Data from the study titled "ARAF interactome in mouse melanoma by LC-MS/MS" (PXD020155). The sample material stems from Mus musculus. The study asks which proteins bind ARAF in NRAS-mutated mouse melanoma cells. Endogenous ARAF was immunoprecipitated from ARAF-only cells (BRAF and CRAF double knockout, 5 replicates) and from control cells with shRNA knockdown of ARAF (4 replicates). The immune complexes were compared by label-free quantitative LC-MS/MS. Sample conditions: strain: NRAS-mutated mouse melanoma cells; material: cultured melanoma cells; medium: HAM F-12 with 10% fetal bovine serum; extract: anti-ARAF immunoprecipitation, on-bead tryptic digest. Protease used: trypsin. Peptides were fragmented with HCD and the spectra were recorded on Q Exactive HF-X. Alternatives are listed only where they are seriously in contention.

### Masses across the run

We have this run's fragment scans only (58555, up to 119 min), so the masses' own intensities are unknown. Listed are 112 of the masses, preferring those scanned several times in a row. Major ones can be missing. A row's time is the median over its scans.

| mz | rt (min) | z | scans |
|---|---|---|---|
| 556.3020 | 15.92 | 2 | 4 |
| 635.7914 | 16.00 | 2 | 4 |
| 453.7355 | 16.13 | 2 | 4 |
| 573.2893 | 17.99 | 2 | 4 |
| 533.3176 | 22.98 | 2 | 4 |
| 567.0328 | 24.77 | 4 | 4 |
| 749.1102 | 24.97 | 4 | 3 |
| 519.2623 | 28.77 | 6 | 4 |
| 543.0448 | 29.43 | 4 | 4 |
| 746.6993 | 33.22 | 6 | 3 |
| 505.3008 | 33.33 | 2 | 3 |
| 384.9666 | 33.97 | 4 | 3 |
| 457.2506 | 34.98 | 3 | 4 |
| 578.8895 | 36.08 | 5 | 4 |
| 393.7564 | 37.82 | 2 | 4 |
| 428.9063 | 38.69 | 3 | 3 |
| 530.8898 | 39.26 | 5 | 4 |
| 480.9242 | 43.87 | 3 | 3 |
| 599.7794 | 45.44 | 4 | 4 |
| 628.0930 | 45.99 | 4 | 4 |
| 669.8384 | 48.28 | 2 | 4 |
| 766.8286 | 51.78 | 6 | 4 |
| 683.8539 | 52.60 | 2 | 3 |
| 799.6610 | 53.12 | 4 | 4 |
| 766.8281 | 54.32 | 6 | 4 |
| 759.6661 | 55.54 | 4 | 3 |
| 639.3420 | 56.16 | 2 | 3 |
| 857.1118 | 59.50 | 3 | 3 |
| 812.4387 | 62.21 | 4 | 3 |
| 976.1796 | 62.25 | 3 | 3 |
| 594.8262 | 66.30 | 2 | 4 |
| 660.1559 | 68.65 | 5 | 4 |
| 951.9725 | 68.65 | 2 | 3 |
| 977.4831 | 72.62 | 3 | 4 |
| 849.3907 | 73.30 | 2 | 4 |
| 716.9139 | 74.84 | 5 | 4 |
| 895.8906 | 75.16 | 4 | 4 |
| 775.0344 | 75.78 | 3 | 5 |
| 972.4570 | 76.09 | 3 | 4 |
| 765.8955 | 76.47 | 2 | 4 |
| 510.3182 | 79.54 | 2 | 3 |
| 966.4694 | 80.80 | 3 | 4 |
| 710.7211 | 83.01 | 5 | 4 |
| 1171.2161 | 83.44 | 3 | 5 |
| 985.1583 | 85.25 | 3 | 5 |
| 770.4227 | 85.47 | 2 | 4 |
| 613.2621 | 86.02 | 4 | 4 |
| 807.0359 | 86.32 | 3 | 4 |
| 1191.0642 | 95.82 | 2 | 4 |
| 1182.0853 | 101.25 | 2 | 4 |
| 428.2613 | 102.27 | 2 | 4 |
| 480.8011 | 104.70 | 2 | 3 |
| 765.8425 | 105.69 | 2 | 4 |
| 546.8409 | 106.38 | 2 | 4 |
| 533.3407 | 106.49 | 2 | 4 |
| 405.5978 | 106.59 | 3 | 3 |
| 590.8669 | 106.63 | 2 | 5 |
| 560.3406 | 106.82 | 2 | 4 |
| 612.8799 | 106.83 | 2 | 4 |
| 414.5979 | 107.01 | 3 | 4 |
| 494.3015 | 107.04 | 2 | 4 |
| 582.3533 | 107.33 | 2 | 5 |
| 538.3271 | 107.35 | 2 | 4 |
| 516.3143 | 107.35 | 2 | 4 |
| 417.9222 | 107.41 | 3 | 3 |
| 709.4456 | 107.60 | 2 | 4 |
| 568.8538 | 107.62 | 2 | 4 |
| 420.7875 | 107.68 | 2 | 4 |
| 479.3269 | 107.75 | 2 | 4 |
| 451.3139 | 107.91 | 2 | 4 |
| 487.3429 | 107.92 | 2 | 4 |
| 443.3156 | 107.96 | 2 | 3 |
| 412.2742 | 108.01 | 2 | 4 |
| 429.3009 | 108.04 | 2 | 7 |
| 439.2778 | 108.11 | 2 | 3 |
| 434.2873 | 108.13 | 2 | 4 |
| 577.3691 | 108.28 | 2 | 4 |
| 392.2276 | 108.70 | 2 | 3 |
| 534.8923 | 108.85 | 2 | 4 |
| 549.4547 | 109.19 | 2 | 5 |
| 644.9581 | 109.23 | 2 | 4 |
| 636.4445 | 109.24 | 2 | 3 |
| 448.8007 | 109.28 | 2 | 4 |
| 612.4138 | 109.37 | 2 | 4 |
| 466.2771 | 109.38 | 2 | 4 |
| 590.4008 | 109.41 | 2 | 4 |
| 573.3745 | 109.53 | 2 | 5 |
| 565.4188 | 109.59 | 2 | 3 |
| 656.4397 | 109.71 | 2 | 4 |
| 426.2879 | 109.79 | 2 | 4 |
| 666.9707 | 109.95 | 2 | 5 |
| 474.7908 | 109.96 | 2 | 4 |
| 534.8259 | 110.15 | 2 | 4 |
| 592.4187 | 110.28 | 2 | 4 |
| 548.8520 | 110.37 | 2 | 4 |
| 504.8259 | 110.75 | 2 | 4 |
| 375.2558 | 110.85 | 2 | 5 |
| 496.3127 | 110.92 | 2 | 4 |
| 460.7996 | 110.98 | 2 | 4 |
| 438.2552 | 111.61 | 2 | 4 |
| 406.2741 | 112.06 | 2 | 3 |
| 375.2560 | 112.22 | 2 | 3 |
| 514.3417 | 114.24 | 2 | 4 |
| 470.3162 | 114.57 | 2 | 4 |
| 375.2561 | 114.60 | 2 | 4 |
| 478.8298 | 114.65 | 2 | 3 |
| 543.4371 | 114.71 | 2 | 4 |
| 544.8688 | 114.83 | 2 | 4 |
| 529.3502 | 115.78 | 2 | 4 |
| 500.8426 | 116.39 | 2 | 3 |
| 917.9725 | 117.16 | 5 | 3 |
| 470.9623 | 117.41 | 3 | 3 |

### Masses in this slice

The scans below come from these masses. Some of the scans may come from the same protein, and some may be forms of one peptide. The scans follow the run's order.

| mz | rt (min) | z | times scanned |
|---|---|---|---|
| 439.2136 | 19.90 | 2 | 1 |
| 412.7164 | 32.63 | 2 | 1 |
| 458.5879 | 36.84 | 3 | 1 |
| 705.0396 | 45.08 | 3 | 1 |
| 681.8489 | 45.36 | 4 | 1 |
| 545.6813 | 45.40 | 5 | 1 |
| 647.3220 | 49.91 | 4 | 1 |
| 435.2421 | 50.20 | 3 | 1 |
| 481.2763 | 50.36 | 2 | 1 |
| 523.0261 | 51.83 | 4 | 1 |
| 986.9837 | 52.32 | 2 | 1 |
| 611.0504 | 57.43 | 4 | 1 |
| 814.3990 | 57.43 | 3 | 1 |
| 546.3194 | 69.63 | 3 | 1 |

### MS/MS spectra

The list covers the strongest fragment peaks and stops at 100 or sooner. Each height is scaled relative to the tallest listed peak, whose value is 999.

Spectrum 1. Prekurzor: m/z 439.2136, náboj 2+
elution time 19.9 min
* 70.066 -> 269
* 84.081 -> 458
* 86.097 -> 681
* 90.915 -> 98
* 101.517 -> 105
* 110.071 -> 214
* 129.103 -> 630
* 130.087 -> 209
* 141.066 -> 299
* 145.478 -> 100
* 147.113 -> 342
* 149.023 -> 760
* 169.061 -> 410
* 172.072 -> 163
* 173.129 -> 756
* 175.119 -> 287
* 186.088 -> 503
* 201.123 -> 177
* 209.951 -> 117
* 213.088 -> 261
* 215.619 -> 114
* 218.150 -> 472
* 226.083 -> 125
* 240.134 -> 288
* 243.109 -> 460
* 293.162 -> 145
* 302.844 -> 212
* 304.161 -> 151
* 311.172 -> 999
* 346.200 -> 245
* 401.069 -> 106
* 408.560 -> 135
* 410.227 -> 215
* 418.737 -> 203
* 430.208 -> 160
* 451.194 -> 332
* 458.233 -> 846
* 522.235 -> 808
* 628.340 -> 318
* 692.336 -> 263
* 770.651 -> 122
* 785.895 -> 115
Best hit: ANGLAM[+15.9949]ER
Certainty: firm, 99%
Interpreted peaks:
175.119: y1
304.161: y2
451.194: y3
522.235: y4
692.336: y6
186.088: b2
243.109: b3
458.233: y4-CH4SO
628.340: y6-CH4SO
169.061: b2-NH3
226.083: b3-NH3
430.208: precursor-H2O 2+
86.097: immonium L/I

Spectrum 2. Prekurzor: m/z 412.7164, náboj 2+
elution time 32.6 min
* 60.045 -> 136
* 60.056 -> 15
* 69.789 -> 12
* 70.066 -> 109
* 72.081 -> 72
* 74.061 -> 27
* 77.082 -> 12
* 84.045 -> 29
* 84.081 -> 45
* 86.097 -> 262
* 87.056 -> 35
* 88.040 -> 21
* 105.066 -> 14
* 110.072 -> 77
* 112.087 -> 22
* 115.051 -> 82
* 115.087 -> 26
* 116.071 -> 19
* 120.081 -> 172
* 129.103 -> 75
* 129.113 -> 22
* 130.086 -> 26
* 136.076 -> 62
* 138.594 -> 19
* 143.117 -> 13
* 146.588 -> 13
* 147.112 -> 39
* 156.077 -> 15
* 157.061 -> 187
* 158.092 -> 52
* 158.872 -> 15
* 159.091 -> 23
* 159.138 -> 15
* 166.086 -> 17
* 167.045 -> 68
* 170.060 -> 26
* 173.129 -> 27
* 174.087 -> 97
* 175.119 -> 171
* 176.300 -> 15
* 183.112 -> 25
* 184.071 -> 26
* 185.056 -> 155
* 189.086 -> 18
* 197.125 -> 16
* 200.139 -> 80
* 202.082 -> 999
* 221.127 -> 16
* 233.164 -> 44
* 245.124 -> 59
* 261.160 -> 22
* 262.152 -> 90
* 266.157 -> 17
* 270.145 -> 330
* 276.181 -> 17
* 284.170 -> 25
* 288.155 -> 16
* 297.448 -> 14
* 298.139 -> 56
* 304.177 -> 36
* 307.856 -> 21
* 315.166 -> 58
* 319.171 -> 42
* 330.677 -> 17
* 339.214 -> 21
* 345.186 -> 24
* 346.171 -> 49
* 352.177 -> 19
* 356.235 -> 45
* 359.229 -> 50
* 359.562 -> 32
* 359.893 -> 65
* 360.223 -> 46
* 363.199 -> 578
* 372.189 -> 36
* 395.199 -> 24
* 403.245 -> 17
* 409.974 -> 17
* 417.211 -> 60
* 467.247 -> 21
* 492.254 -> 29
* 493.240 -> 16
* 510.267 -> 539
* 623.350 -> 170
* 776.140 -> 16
Best hit: SNIFTSR
Certainty: fair, 80%
Next best: SNLFTSR, speculative, 20%
Leucine and isoleucine cannot be told apart here.
Interpreted peaks for the first candidate:
175.119: y1
262.152: y2
363.199: y3
510.267: y4
623.350: y5
202.082: b2
315.166: b3
158.092: y1-NH3
245.124: y2-NH3
345.186: y3-H2O
346.171: y3-NH3
492.254: y4-H2O
493.240: y4-NH3
184.071: b2-H2O
185.056: b2-NH3
298.139: b3-NH3
60.045: a1
174.087: a2
189.086: int(TS)
233.164: int(IF-CO)
261.160: int(IF)
74.061: immonium T
86.097: immonium L/I
87.056: immonium N
112.087: immonium R-NH3
120.081: immonium F
129.113: immonium R

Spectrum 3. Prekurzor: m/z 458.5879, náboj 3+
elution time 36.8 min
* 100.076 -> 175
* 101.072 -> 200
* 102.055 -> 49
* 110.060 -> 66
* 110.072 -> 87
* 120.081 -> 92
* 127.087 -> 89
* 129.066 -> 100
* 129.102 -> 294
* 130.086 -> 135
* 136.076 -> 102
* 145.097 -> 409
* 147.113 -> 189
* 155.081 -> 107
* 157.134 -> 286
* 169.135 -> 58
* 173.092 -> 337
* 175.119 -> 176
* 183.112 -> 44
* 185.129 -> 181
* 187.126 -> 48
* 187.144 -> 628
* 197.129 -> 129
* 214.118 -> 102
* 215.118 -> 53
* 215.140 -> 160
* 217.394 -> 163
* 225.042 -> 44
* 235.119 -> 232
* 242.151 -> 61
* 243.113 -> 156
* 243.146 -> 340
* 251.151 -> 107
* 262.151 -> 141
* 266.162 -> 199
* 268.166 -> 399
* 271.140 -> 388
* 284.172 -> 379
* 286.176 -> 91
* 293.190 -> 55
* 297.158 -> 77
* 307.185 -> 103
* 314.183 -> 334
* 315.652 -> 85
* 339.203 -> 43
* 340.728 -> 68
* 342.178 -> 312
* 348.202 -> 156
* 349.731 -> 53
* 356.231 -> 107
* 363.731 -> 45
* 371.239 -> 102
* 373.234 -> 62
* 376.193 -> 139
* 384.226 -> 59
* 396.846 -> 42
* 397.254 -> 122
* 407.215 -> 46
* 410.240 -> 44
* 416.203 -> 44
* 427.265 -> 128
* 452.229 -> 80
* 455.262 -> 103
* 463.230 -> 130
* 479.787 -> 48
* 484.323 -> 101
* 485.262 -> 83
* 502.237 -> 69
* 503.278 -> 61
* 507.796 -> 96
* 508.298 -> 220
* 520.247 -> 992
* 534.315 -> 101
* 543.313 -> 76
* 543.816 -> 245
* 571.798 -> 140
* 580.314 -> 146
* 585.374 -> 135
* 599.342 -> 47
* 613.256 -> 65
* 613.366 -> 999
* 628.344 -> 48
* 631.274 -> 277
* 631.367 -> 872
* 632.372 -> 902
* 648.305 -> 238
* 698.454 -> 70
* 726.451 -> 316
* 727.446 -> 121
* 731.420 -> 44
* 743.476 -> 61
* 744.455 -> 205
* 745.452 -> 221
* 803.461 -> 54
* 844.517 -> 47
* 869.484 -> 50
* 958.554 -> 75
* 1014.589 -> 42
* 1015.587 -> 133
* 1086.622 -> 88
Best hit: TIRLELQGSNSR
Certainty: firm, 99%
Interpreted peaks:
175.119: y1
262.151: y2
376.193: y3
463.230: y4
520.247: y5
648.305: y6
580.314: y10 2+
215.140: b2
371.239: b3
484.323: b4
613.366: b5
307.185: b5 2+
726.451: b6
363.731: b6 2+
502.237: y5-H2O
631.274: y6-NH3
315.652: y6-H2O 2+
571.798: y10-NH3 2+
628.344: y11-NH3 2+
197.129: b2-H2O
187.144: a2
585.374: a5
698.454: a6
101.072: immonium Q
102.055: immonium E

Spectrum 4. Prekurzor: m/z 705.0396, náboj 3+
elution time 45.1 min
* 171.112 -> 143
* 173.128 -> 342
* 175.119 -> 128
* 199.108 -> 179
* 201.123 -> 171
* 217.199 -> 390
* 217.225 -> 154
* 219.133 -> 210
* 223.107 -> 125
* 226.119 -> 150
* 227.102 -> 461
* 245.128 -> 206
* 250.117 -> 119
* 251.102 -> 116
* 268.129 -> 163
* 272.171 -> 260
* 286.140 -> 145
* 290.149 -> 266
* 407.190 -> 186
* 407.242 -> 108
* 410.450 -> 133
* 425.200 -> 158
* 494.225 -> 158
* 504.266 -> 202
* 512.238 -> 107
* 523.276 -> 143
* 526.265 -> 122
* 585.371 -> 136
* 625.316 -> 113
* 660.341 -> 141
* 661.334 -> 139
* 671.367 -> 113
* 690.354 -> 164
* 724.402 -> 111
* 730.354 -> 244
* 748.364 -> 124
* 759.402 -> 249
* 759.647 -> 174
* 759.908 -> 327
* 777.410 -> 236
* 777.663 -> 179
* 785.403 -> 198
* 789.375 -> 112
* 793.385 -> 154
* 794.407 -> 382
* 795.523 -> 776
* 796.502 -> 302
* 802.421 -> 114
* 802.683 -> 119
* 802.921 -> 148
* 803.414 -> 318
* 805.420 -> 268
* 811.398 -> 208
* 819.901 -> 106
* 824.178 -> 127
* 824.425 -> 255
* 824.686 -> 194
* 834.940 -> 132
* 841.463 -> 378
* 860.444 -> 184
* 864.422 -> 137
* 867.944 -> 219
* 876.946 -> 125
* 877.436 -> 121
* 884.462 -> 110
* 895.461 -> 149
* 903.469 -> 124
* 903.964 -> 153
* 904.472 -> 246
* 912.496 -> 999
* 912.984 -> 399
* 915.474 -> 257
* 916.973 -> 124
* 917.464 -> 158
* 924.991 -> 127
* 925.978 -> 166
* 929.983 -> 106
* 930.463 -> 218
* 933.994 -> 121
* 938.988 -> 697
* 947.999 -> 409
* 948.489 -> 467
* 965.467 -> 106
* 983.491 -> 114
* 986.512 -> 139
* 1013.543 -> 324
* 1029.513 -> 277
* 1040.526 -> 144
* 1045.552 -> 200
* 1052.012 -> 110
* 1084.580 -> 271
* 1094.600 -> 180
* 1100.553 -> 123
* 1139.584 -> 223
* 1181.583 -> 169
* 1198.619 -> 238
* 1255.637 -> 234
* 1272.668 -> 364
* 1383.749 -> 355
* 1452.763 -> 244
Best hit: AAFPQRGLATANGKPEPTSIS
Certainty: firm, 99%
Interpreted peaks:
219.133: y2
504.266: y5
730.354: y7
915.474: y9
1029.513: y10
1100.553: y11
1272.668: y13
290.149: b3
671.367: b6
841.463: b8
912.496: b9
1013.543: b10
1084.580: b11
1198.619: b12
1255.637: b13
1383.749: b14
805.420: b16 2+
904.472: b18 2+
947.999: b19 2+
201.123: y2-H2O
903.469: y18-H2O 2+
903.964: y18-NH3 2+
1181.583: b12-NH3
895.461: b18-H2O 2+
938.988: b19-H2O 2+
268.129: int(PTS-H2O)
286.140: int(PTS)
425.200: int(PEPT)
625.316: int(PEPTSI)

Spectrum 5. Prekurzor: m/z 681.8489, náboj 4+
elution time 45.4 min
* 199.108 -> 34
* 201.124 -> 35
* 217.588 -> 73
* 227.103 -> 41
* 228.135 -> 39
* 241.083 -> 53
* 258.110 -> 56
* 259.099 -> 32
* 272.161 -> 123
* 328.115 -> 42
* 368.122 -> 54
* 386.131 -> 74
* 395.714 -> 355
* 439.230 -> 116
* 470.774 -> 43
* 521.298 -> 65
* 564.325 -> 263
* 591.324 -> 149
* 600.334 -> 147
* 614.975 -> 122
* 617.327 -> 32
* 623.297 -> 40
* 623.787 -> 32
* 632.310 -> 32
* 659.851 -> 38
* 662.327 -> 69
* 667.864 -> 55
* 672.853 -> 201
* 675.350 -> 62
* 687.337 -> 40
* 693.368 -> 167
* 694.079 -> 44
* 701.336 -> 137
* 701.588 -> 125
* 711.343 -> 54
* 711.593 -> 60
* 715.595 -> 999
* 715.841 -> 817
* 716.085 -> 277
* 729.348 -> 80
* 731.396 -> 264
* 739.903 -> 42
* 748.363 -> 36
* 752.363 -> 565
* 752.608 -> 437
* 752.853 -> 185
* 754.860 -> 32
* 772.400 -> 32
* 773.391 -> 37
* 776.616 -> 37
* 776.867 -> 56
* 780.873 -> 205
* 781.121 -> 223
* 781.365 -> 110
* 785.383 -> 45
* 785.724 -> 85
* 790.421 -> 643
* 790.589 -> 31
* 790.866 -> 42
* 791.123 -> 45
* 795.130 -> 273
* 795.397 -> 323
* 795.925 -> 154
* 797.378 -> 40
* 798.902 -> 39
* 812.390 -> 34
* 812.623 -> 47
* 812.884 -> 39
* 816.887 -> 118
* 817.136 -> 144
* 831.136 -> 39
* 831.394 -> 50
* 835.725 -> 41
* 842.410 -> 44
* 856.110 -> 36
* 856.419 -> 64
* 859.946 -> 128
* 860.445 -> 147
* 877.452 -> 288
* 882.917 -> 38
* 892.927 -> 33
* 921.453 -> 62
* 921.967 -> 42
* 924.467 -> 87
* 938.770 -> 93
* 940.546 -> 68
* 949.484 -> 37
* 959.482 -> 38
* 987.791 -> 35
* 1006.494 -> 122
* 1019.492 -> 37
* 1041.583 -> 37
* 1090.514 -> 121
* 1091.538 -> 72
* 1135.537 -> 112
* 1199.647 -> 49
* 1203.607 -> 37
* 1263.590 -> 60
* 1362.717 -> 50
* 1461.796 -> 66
Best hit: SALVHRYLTGTYVQEESPEGGRFK
Certainty: firm, 99%
Interpreted peaks:
564.325: y5
693.368: y6
790.421: y7
395.714: y7 2+
877.452: y8
439.230: y8 2+
1006.494: y9
1135.537: y10
1263.590: y11
842.410: y15 2+
892.927: y16 2+
785.383: y20 3+
856.110: y22 3+
272.161: b3
940.546: b8
470.774: b8 2+
1041.583: b9
521.298: b9 2+
1199.647: b11
600.334: b11 2+
1362.717: b12
1461.796: b13
731.396: b13 2+
859.946: b15 2+
924.467: b16 2+
675.350: y6-H2O
773.391: y7-NH3
623.297: y11-H2O 2+
623.787: y11-NH3 2+
754.860: y13-NH3 2+
591.324: b11-H2O 2+
672.853: b12-H2O 2+
785.724: y20 3+ 13C
860.445: b15 2+ 13C

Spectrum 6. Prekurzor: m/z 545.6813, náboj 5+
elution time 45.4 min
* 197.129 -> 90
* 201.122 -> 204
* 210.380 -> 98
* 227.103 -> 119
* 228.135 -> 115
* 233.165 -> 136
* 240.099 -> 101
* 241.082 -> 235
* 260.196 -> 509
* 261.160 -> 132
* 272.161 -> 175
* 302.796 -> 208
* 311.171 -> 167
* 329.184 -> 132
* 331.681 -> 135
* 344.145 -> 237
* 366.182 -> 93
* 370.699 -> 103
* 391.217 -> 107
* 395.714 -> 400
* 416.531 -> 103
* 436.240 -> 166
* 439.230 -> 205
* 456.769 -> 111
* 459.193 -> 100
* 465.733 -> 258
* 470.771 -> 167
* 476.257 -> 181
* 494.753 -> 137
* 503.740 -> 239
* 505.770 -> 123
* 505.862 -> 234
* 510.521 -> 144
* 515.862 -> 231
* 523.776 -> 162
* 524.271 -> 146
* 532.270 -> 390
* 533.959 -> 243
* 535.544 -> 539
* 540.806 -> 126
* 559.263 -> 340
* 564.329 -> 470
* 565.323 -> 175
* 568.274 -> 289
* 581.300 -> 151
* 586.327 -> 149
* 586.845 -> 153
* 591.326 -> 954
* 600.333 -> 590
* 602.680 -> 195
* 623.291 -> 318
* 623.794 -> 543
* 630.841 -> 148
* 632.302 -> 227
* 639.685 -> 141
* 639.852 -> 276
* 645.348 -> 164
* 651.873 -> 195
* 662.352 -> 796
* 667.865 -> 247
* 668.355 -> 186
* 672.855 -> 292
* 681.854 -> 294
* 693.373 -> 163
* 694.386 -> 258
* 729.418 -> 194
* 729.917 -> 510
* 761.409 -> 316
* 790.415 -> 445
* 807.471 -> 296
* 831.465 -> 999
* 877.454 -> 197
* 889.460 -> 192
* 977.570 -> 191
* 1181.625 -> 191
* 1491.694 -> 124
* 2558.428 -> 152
Same neutral mass as scan 5, at another charge and at about the same time. Shared peaks include that scan's b8 2+, b11 2+, y5, y6, y7, y7 2+, y8 and y8 2+.
Best hit: SALVHRYLTGTYVQEESPEGGRFK
Certainty: good, 90%
Interpreted peaks:
564.329: y5
693.373: y6
790.415: y7
395.714: y7 2+
877.454: y8
439.230: y8 2+
568.274: y10 2+
632.302: y11 2+
272.161: b3
470.771: b8 2+
600.333: b11 2+
681.854: b12 2+
494.753: y9-H2O 2+
559.263: y10-H2O 2+
623.291: y11-H2O 2+
623.794: y11-NH3 2+
540.806: b10-H2O 2+
591.326: b11-H2O 2+
672.855: b12-H2O 2+

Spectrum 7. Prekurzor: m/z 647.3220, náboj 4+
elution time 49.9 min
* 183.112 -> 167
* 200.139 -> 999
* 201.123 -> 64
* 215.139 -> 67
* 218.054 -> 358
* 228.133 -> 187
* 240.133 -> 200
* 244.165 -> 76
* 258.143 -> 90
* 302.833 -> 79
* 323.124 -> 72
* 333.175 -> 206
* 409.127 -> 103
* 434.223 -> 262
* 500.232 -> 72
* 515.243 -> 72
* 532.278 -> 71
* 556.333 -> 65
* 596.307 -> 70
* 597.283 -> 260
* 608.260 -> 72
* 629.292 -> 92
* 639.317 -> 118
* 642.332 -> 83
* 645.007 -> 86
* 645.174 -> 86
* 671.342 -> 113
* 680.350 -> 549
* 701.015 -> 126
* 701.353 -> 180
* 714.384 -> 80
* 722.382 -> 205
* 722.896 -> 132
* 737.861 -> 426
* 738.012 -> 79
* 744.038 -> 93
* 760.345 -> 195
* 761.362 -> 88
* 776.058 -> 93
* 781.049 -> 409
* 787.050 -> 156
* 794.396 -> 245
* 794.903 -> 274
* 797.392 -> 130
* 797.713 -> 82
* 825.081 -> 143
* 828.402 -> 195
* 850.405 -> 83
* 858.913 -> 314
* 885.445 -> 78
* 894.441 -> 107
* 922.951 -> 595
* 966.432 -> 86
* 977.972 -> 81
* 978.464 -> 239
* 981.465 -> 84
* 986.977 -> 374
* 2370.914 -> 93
Best hit: NLEEKQGAEIDGRSVSLYYTGEK
Certainty: firm, 99%
Interpreted peaks:
333.175: y3
434.223: y4
597.283: y5
760.345: y6
680.350: y12 2+
737.861: y13 2+
794.396: y14 2+
858.913: y15 2+
894.441: y16 2+
922.951: y17 2+
986.977: y18 2+
701.015: y19 3+
744.038: y20 3+
787.050: y21 3+
228.133: b2
500.232: b9 2+
258.143: y2-H2O
671.342: y12-H2O 2+
850.405: y15-NH3 2+
885.445: y16-H2O 2+
977.972: y18-H2O 2+
978.464: y18-NH3 2+
596.307: b5-H2O
981.465: b9-H2O
200.139: a2
183.112: int(SL-H2O)
201.123: int(SL)
515.243: int(EEKQ)
701.353: y19 3+ 13C
794.903: y14 2+ 13C

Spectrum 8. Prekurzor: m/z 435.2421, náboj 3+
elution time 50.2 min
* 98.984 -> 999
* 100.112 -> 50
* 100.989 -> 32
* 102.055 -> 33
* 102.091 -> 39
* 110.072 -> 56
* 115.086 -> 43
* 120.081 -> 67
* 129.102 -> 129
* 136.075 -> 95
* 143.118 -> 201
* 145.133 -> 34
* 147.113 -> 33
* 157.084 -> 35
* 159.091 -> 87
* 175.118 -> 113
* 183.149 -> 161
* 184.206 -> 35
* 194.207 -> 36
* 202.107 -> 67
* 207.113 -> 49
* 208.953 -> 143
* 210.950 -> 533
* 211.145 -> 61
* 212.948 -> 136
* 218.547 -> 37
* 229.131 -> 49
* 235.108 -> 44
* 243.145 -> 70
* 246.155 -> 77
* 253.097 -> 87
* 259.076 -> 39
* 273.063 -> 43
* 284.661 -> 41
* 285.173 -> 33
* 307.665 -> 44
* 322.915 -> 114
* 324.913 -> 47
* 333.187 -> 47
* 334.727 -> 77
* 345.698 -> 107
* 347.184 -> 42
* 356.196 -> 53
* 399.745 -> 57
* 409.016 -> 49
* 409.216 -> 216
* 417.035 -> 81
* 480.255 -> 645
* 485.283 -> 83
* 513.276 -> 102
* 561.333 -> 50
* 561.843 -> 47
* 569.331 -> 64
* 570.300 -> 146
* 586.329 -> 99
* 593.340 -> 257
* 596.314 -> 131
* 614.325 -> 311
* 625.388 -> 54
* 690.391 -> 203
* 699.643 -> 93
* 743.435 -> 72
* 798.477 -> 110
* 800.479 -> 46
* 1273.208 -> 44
Best hit: DARGLTPLAYAR
Certainty: firm, 99%
Interpreted peaks:
175.118: y1
246.155: y2
409.216: y3
480.255: y4
593.340: y5
690.391: y6
345.698: y6 2+
513.276: b5
614.325: b6
307.665: b6 2+
356.196: b7 2+
229.131: y2-NH3
586.329: y11-NH3 2+
596.314: b6-H2O
347.184: b7-H2O 2+
485.283: a5
136.075: immonium Y

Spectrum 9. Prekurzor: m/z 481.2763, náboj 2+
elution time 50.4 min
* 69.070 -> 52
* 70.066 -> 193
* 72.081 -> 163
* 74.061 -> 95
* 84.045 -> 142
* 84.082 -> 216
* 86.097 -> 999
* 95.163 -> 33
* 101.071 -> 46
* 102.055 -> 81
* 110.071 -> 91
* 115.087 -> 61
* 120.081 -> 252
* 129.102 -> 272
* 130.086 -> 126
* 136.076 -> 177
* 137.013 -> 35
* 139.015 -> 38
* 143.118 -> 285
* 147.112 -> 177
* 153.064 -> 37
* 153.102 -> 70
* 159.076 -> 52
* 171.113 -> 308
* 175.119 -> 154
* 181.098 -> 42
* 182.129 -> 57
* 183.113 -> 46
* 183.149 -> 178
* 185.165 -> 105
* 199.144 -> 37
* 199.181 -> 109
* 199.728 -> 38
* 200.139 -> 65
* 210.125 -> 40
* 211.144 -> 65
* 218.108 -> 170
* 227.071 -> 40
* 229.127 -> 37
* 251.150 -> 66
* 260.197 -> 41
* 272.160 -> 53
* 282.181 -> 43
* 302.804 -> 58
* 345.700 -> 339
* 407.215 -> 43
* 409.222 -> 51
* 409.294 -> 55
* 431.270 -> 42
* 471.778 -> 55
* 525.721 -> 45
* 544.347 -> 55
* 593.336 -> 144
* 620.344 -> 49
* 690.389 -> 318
Relative to scan 8, this peptide measures about 342.17 Da lighter. The peaks in common include scan 8's y1, y3, y5, y6 and y6 2+. Moved by the same mass: that scan's b5 to 171.113 (b2 here), b6 to 272.160 (b3 here).
Best hit: GLTPLAYAR
Certainty: good, 95%
Interpreted peaks:
175.119: y1
409.222: y3
593.336: y5
690.389: y6
345.700: y6 2+
171.113: b2
272.160: b3
229.127: y2-NH3
153.102: b2-H2O
143.118: a2
183.149: int(PL-CO)
211.144: int(PL)
282.181: int(PLA)
70.066: immonium P
74.061: immonium T
86.097: immonium L/I
136.076: immonium Y

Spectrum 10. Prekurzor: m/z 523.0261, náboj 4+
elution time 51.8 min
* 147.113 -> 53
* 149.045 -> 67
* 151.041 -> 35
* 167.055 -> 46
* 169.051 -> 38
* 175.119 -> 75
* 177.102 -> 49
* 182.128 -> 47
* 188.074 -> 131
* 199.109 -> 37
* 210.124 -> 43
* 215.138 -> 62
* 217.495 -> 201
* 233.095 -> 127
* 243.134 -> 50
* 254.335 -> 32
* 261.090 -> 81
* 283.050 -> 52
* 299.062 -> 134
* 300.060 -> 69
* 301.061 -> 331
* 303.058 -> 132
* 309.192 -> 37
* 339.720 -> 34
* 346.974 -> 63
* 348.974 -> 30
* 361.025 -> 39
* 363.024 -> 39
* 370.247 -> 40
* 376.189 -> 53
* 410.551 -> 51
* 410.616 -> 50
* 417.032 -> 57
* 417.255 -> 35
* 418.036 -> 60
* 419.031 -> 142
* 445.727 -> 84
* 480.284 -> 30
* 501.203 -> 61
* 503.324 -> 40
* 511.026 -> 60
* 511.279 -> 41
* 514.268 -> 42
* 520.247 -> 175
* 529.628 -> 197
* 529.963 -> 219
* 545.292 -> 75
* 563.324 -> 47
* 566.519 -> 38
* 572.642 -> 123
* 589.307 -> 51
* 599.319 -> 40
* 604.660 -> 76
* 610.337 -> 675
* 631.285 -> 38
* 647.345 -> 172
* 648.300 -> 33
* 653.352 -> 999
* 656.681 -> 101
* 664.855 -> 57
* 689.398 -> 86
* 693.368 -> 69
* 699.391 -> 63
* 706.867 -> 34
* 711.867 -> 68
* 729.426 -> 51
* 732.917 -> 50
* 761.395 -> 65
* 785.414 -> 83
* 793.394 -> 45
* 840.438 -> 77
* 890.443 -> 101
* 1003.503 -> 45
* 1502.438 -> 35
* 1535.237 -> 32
Relative to scan 3, this peptide measures about 715.33 Da heavier. Recurring here: scan 3's y1, y3, y5 and y6. Shifted by that mass, divided by the ion's charge: scan 3's b5 2+ to 664.855 (b11 2+ here).
Best hit: MEIEGRTIRLELQGSNSR
Certainty: firm, 99%
Interpreted peaks:
175.119: y1
376.189: y3
520.247: y5
648.300: y6
761.395: y7
890.443: y8
445.727: y8 2+
1003.503: y9
529.628: y14 3+
572.642: y15 3+
610.337: y16 3+
653.352: y17 3+
261.090: b2
664.855: b11 2+
785.414: b13 2+
631.285: y6-NH3
233.095: a2
215.138: int(TI)
243.134: int(EI)
529.963: y14 3+ 13C

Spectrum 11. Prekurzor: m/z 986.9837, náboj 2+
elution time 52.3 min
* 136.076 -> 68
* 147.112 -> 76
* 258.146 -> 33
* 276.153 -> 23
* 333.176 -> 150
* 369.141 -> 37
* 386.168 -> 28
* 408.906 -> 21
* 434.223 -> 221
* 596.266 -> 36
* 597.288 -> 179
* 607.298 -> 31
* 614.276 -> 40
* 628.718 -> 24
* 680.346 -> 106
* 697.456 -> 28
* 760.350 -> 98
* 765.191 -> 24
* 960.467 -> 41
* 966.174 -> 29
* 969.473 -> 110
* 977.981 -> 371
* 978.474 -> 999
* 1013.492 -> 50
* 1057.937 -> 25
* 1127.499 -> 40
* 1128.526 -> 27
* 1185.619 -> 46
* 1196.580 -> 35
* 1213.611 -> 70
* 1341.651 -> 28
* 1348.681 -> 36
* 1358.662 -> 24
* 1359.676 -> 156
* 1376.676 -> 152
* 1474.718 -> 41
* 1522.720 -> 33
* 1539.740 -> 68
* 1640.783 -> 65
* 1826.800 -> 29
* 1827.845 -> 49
Relative to scan 7, the neutral mass is about 613.31 Da lighter. The peaks in common include that scan's y3, y4, y5, y6 and y12 2+.
Best hit: QGAEIDGRSVSLYYTGEK
Certainty: firm, 99%
Interpreted peaks:
147.112: y1
276.153: y2
333.176: y3
434.223: y4
597.288: y5
760.350: y6
960.467: y8
1359.676: y12
680.346: y12 2+
1474.718: y13
386.168: b4
614.276: b6
1013.492: b10
1213.611: b12
1376.676: b13
1539.740: b14
1640.783: b15
258.146: y2-H2O
369.141: b4-NH3
596.266: b6-H2O
1196.580: b12-NH3
1358.662: b13-H2O
1522.720: b14-NH3
1185.619: a12
1348.681: a13
977.981: precursor-H2O 2+
978.474: precursor-NH3 2+
136.076: immonium Y

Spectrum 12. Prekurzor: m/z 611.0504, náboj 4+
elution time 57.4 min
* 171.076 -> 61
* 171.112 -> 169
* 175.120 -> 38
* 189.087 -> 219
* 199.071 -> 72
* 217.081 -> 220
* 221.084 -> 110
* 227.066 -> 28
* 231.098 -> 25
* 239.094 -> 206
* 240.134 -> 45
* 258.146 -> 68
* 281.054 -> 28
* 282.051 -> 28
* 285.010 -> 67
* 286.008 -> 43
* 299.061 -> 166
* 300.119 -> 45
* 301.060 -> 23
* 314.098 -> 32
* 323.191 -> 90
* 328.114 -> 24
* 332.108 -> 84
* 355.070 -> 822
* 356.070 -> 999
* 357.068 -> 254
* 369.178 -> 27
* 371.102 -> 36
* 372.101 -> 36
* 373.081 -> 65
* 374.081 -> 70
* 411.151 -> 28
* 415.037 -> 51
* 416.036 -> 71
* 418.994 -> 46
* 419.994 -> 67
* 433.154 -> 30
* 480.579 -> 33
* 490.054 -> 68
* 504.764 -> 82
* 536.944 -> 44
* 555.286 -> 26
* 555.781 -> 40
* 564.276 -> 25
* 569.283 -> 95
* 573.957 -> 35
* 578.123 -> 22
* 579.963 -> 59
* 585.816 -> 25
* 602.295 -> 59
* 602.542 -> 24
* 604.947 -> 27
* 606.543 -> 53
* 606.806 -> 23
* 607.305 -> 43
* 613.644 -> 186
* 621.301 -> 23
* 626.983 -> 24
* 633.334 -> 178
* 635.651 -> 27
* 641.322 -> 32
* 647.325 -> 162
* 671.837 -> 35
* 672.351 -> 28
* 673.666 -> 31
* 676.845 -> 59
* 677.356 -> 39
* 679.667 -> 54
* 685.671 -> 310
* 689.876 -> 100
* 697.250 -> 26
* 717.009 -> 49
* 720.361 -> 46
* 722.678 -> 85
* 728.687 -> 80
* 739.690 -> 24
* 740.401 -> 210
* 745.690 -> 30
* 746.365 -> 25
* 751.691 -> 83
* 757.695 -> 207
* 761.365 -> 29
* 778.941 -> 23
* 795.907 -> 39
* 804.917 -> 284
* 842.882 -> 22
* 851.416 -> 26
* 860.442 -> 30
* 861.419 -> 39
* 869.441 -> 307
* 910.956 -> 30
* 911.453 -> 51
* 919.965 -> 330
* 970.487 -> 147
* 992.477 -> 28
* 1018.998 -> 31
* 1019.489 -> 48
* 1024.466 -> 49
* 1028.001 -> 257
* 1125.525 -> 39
Best hit: GLSEDTTEETLKESFEGSVRAR
Certainty: firm, 99%
Interpreted peaks:
175.120: y1
323.191: y6 2+
504.764: y9 2+
569.283: y10 2+
633.334: y11 2+
689.876: y12 2+
740.401: y13 2+
804.917: y14 2+
536.944: y14 3+
869.441: y15 2+
579.963: y15 3+
919.965: y16 2+
613.644: y16 3+
970.487: y17 2+
647.325: y17 3+
1028.001: y18 2+
685.671: y18 3+
728.687: y19 3+
757.695: y20 3+
171.112: b2
258.146: b3
795.907: y14-H2O 2+
860.442: y15-H2O 2+
910.956: y16-H2O 2+
911.453: y16-NH3 2+
1018.998: y18-H2O 2+
1019.489: y18-NH3 2+
240.134: b3-H2O
369.178: b4-H2O
1125.525: b21-NH3 2+
606.543: precursor-H2O 4+
189.087: int(SE-CO)
199.071: int(SE-H2O)
217.081: int(SE)
231.098: int(TE)
314.098: int(SED-H2O)
332.108: int(SED)
433.154: int(SEDT)

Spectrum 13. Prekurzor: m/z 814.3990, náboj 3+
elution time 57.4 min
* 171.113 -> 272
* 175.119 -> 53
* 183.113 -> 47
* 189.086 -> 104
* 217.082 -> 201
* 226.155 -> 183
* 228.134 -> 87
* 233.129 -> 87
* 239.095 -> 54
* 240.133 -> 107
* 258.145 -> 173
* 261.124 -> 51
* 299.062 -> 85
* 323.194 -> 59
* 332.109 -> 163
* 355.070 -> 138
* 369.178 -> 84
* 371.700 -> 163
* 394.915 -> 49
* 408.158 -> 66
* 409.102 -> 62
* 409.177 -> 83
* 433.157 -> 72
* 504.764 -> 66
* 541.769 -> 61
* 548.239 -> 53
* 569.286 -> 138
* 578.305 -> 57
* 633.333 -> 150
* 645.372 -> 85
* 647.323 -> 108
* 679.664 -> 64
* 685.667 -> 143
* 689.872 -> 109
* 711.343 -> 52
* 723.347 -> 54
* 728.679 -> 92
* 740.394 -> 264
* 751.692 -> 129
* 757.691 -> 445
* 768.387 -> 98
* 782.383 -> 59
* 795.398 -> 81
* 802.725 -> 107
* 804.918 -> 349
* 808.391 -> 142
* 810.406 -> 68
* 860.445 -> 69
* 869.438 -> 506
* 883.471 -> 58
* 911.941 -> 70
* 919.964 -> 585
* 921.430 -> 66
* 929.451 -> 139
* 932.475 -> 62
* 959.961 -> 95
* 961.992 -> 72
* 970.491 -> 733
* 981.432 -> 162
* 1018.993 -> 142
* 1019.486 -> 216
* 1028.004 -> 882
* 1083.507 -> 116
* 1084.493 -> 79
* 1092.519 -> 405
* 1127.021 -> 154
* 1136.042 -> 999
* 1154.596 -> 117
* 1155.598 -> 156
Same neutral mass as scan 12, in a different charge state and at about the same time. Recurring here: that scan's y12 2+, y13 2+, y14 2+, y15 2+, y16 2+, y17 2+, y18 2+ and y20 3+.
Best hit: GLSEDTTEETLKESFEGSVRAR
Certainty: firm, 99%
Interpreted peaks:
175.119: y1
645.372: y6
323.194: y6 2+
504.764: y9 2+
569.286: y10 2+
633.333: y11 2+
689.872: y12 2+
740.394: y13 2+
804.918: y14 2+
869.438: y15 2+
919.964: y16 2+
970.491: y17 2+
1028.004: y18 2+
1092.519: y19 2+
1136.042: y20 2+
757.691: y20 3+
171.113: b2
258.145: b3
860.445: y15-H2O 2+
1018.993: y18-H2O 2+
1019.486: y18-NH3 2+
1083.507: y19-H2O 2+
1127.021: y20-H2O 2+
240.133: b3-H2O
369.178: b4-H2O
808.391: precursor-H2O 3+
189.086: int(SE-CO)
217.082: int(SE)
332.109: int(SED)
433.157: int(SEDT)

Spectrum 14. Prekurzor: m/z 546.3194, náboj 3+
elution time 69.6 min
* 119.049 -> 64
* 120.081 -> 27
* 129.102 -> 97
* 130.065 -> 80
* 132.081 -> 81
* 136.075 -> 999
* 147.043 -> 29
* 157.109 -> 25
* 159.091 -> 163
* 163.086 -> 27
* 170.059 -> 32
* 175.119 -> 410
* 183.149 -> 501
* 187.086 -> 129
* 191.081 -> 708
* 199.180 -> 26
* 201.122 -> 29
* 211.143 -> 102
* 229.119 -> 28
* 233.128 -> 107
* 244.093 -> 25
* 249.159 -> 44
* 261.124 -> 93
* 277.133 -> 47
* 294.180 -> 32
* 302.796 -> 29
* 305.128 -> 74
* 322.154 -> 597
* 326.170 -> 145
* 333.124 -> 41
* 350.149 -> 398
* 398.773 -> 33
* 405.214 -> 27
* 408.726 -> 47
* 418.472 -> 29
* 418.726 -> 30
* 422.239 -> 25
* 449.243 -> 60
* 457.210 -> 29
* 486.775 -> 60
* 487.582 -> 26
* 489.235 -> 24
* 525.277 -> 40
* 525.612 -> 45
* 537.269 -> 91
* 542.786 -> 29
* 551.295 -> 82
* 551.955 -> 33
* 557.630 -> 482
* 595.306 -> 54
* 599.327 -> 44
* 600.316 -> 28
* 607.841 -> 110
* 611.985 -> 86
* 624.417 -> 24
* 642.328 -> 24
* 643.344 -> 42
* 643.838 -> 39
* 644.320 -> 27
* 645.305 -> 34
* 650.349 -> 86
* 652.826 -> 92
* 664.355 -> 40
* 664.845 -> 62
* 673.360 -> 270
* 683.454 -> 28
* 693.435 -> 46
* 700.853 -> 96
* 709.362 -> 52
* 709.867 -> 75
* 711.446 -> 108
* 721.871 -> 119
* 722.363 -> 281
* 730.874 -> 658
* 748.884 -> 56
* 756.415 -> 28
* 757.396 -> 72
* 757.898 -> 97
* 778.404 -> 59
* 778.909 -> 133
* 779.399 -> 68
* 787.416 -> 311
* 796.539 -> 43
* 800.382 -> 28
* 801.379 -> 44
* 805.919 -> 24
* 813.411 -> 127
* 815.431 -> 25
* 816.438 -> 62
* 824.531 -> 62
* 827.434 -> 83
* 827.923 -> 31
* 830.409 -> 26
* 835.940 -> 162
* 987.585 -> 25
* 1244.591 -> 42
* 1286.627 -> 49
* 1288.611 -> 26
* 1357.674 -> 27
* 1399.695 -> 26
Best hit: LIRLQSLYIDQFK
Certainty: firm, 99%
Interpreted peaks:
294.180: y2
422.239: y3
537.269: y4
650.349: y5
813.411: y6
624.417: b5
711.446: b6
824.531: b7
987.585: b8
129.102: y1-H2O
405.214: y3-NH3
693.435: b6-H2O
199.180: a2
683.454: a6
796.539: a7
120.081: immonium F
136.075: immonium Y

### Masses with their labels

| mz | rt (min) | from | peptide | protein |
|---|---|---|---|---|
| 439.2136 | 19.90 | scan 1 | ANGLAM[+15.9949]ER | Agap3 |
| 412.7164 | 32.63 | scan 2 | SNIFTSR (I or L uncertain) | Agap3 (or a close relative) |
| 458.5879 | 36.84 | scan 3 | TIRLELQGSNSR | Ncl |
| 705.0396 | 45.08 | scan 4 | AAFPQRGLATANGKPEPTSIS | Kansl2 |
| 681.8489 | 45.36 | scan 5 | SALVHRYLTGTYVQEESPEGGRFK | Agap3 (or a close relative) |
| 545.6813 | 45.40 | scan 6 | SALVHRYLTGTYVQEESPEGGRFK | Agap3 (or a close relative) |
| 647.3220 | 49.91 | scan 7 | NLEEKQGAEIDGRSVSLYYTGEK | Ncl |
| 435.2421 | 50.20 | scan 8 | DARGLTPLAYAR | Agap3 |
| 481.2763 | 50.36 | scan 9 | GLTPLAYAR | Agap3 |
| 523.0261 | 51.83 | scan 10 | MEIEGRTIRLELQGSNSR | Ncl |
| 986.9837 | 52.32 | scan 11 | QGAEIDGRSVSLYYTGEK | Ncl |
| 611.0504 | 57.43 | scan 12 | GLSEDTTEETLKESFEGSVRAR | Ncl |
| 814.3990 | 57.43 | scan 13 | GLSEDTTEETLKESFEGSVRAR | Ncl |
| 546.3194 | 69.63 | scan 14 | LIRLQSLYIDQFK | Kansl2 |

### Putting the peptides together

- Scans 1, 2, 5, 6, 8 and 9: 5 peptides of Arf-GAP with GTPase, ANK repeat and PH domain-containing protein 3 (Agap3, Q8VHH5). These scans cover residues 140-163, 371-377, 481-488 and 851-862 of its 910 residues. 2 of the peptides could also come from a close relative.
- Scans 3, 7, 10, 11, 12 and 13: 5 peptides of Nucleolin (Ncl, P09405). These scans cover residues 447-469, 547-564 and 575-596 of its 707 residues.
- Scans 4 and 14: 2 peptides of KAT8 regulatory NSL complex subunit 2 (Kansl2, Q8BQR4). These scans cover residues 200-212 and 466-486 of its 486 residues.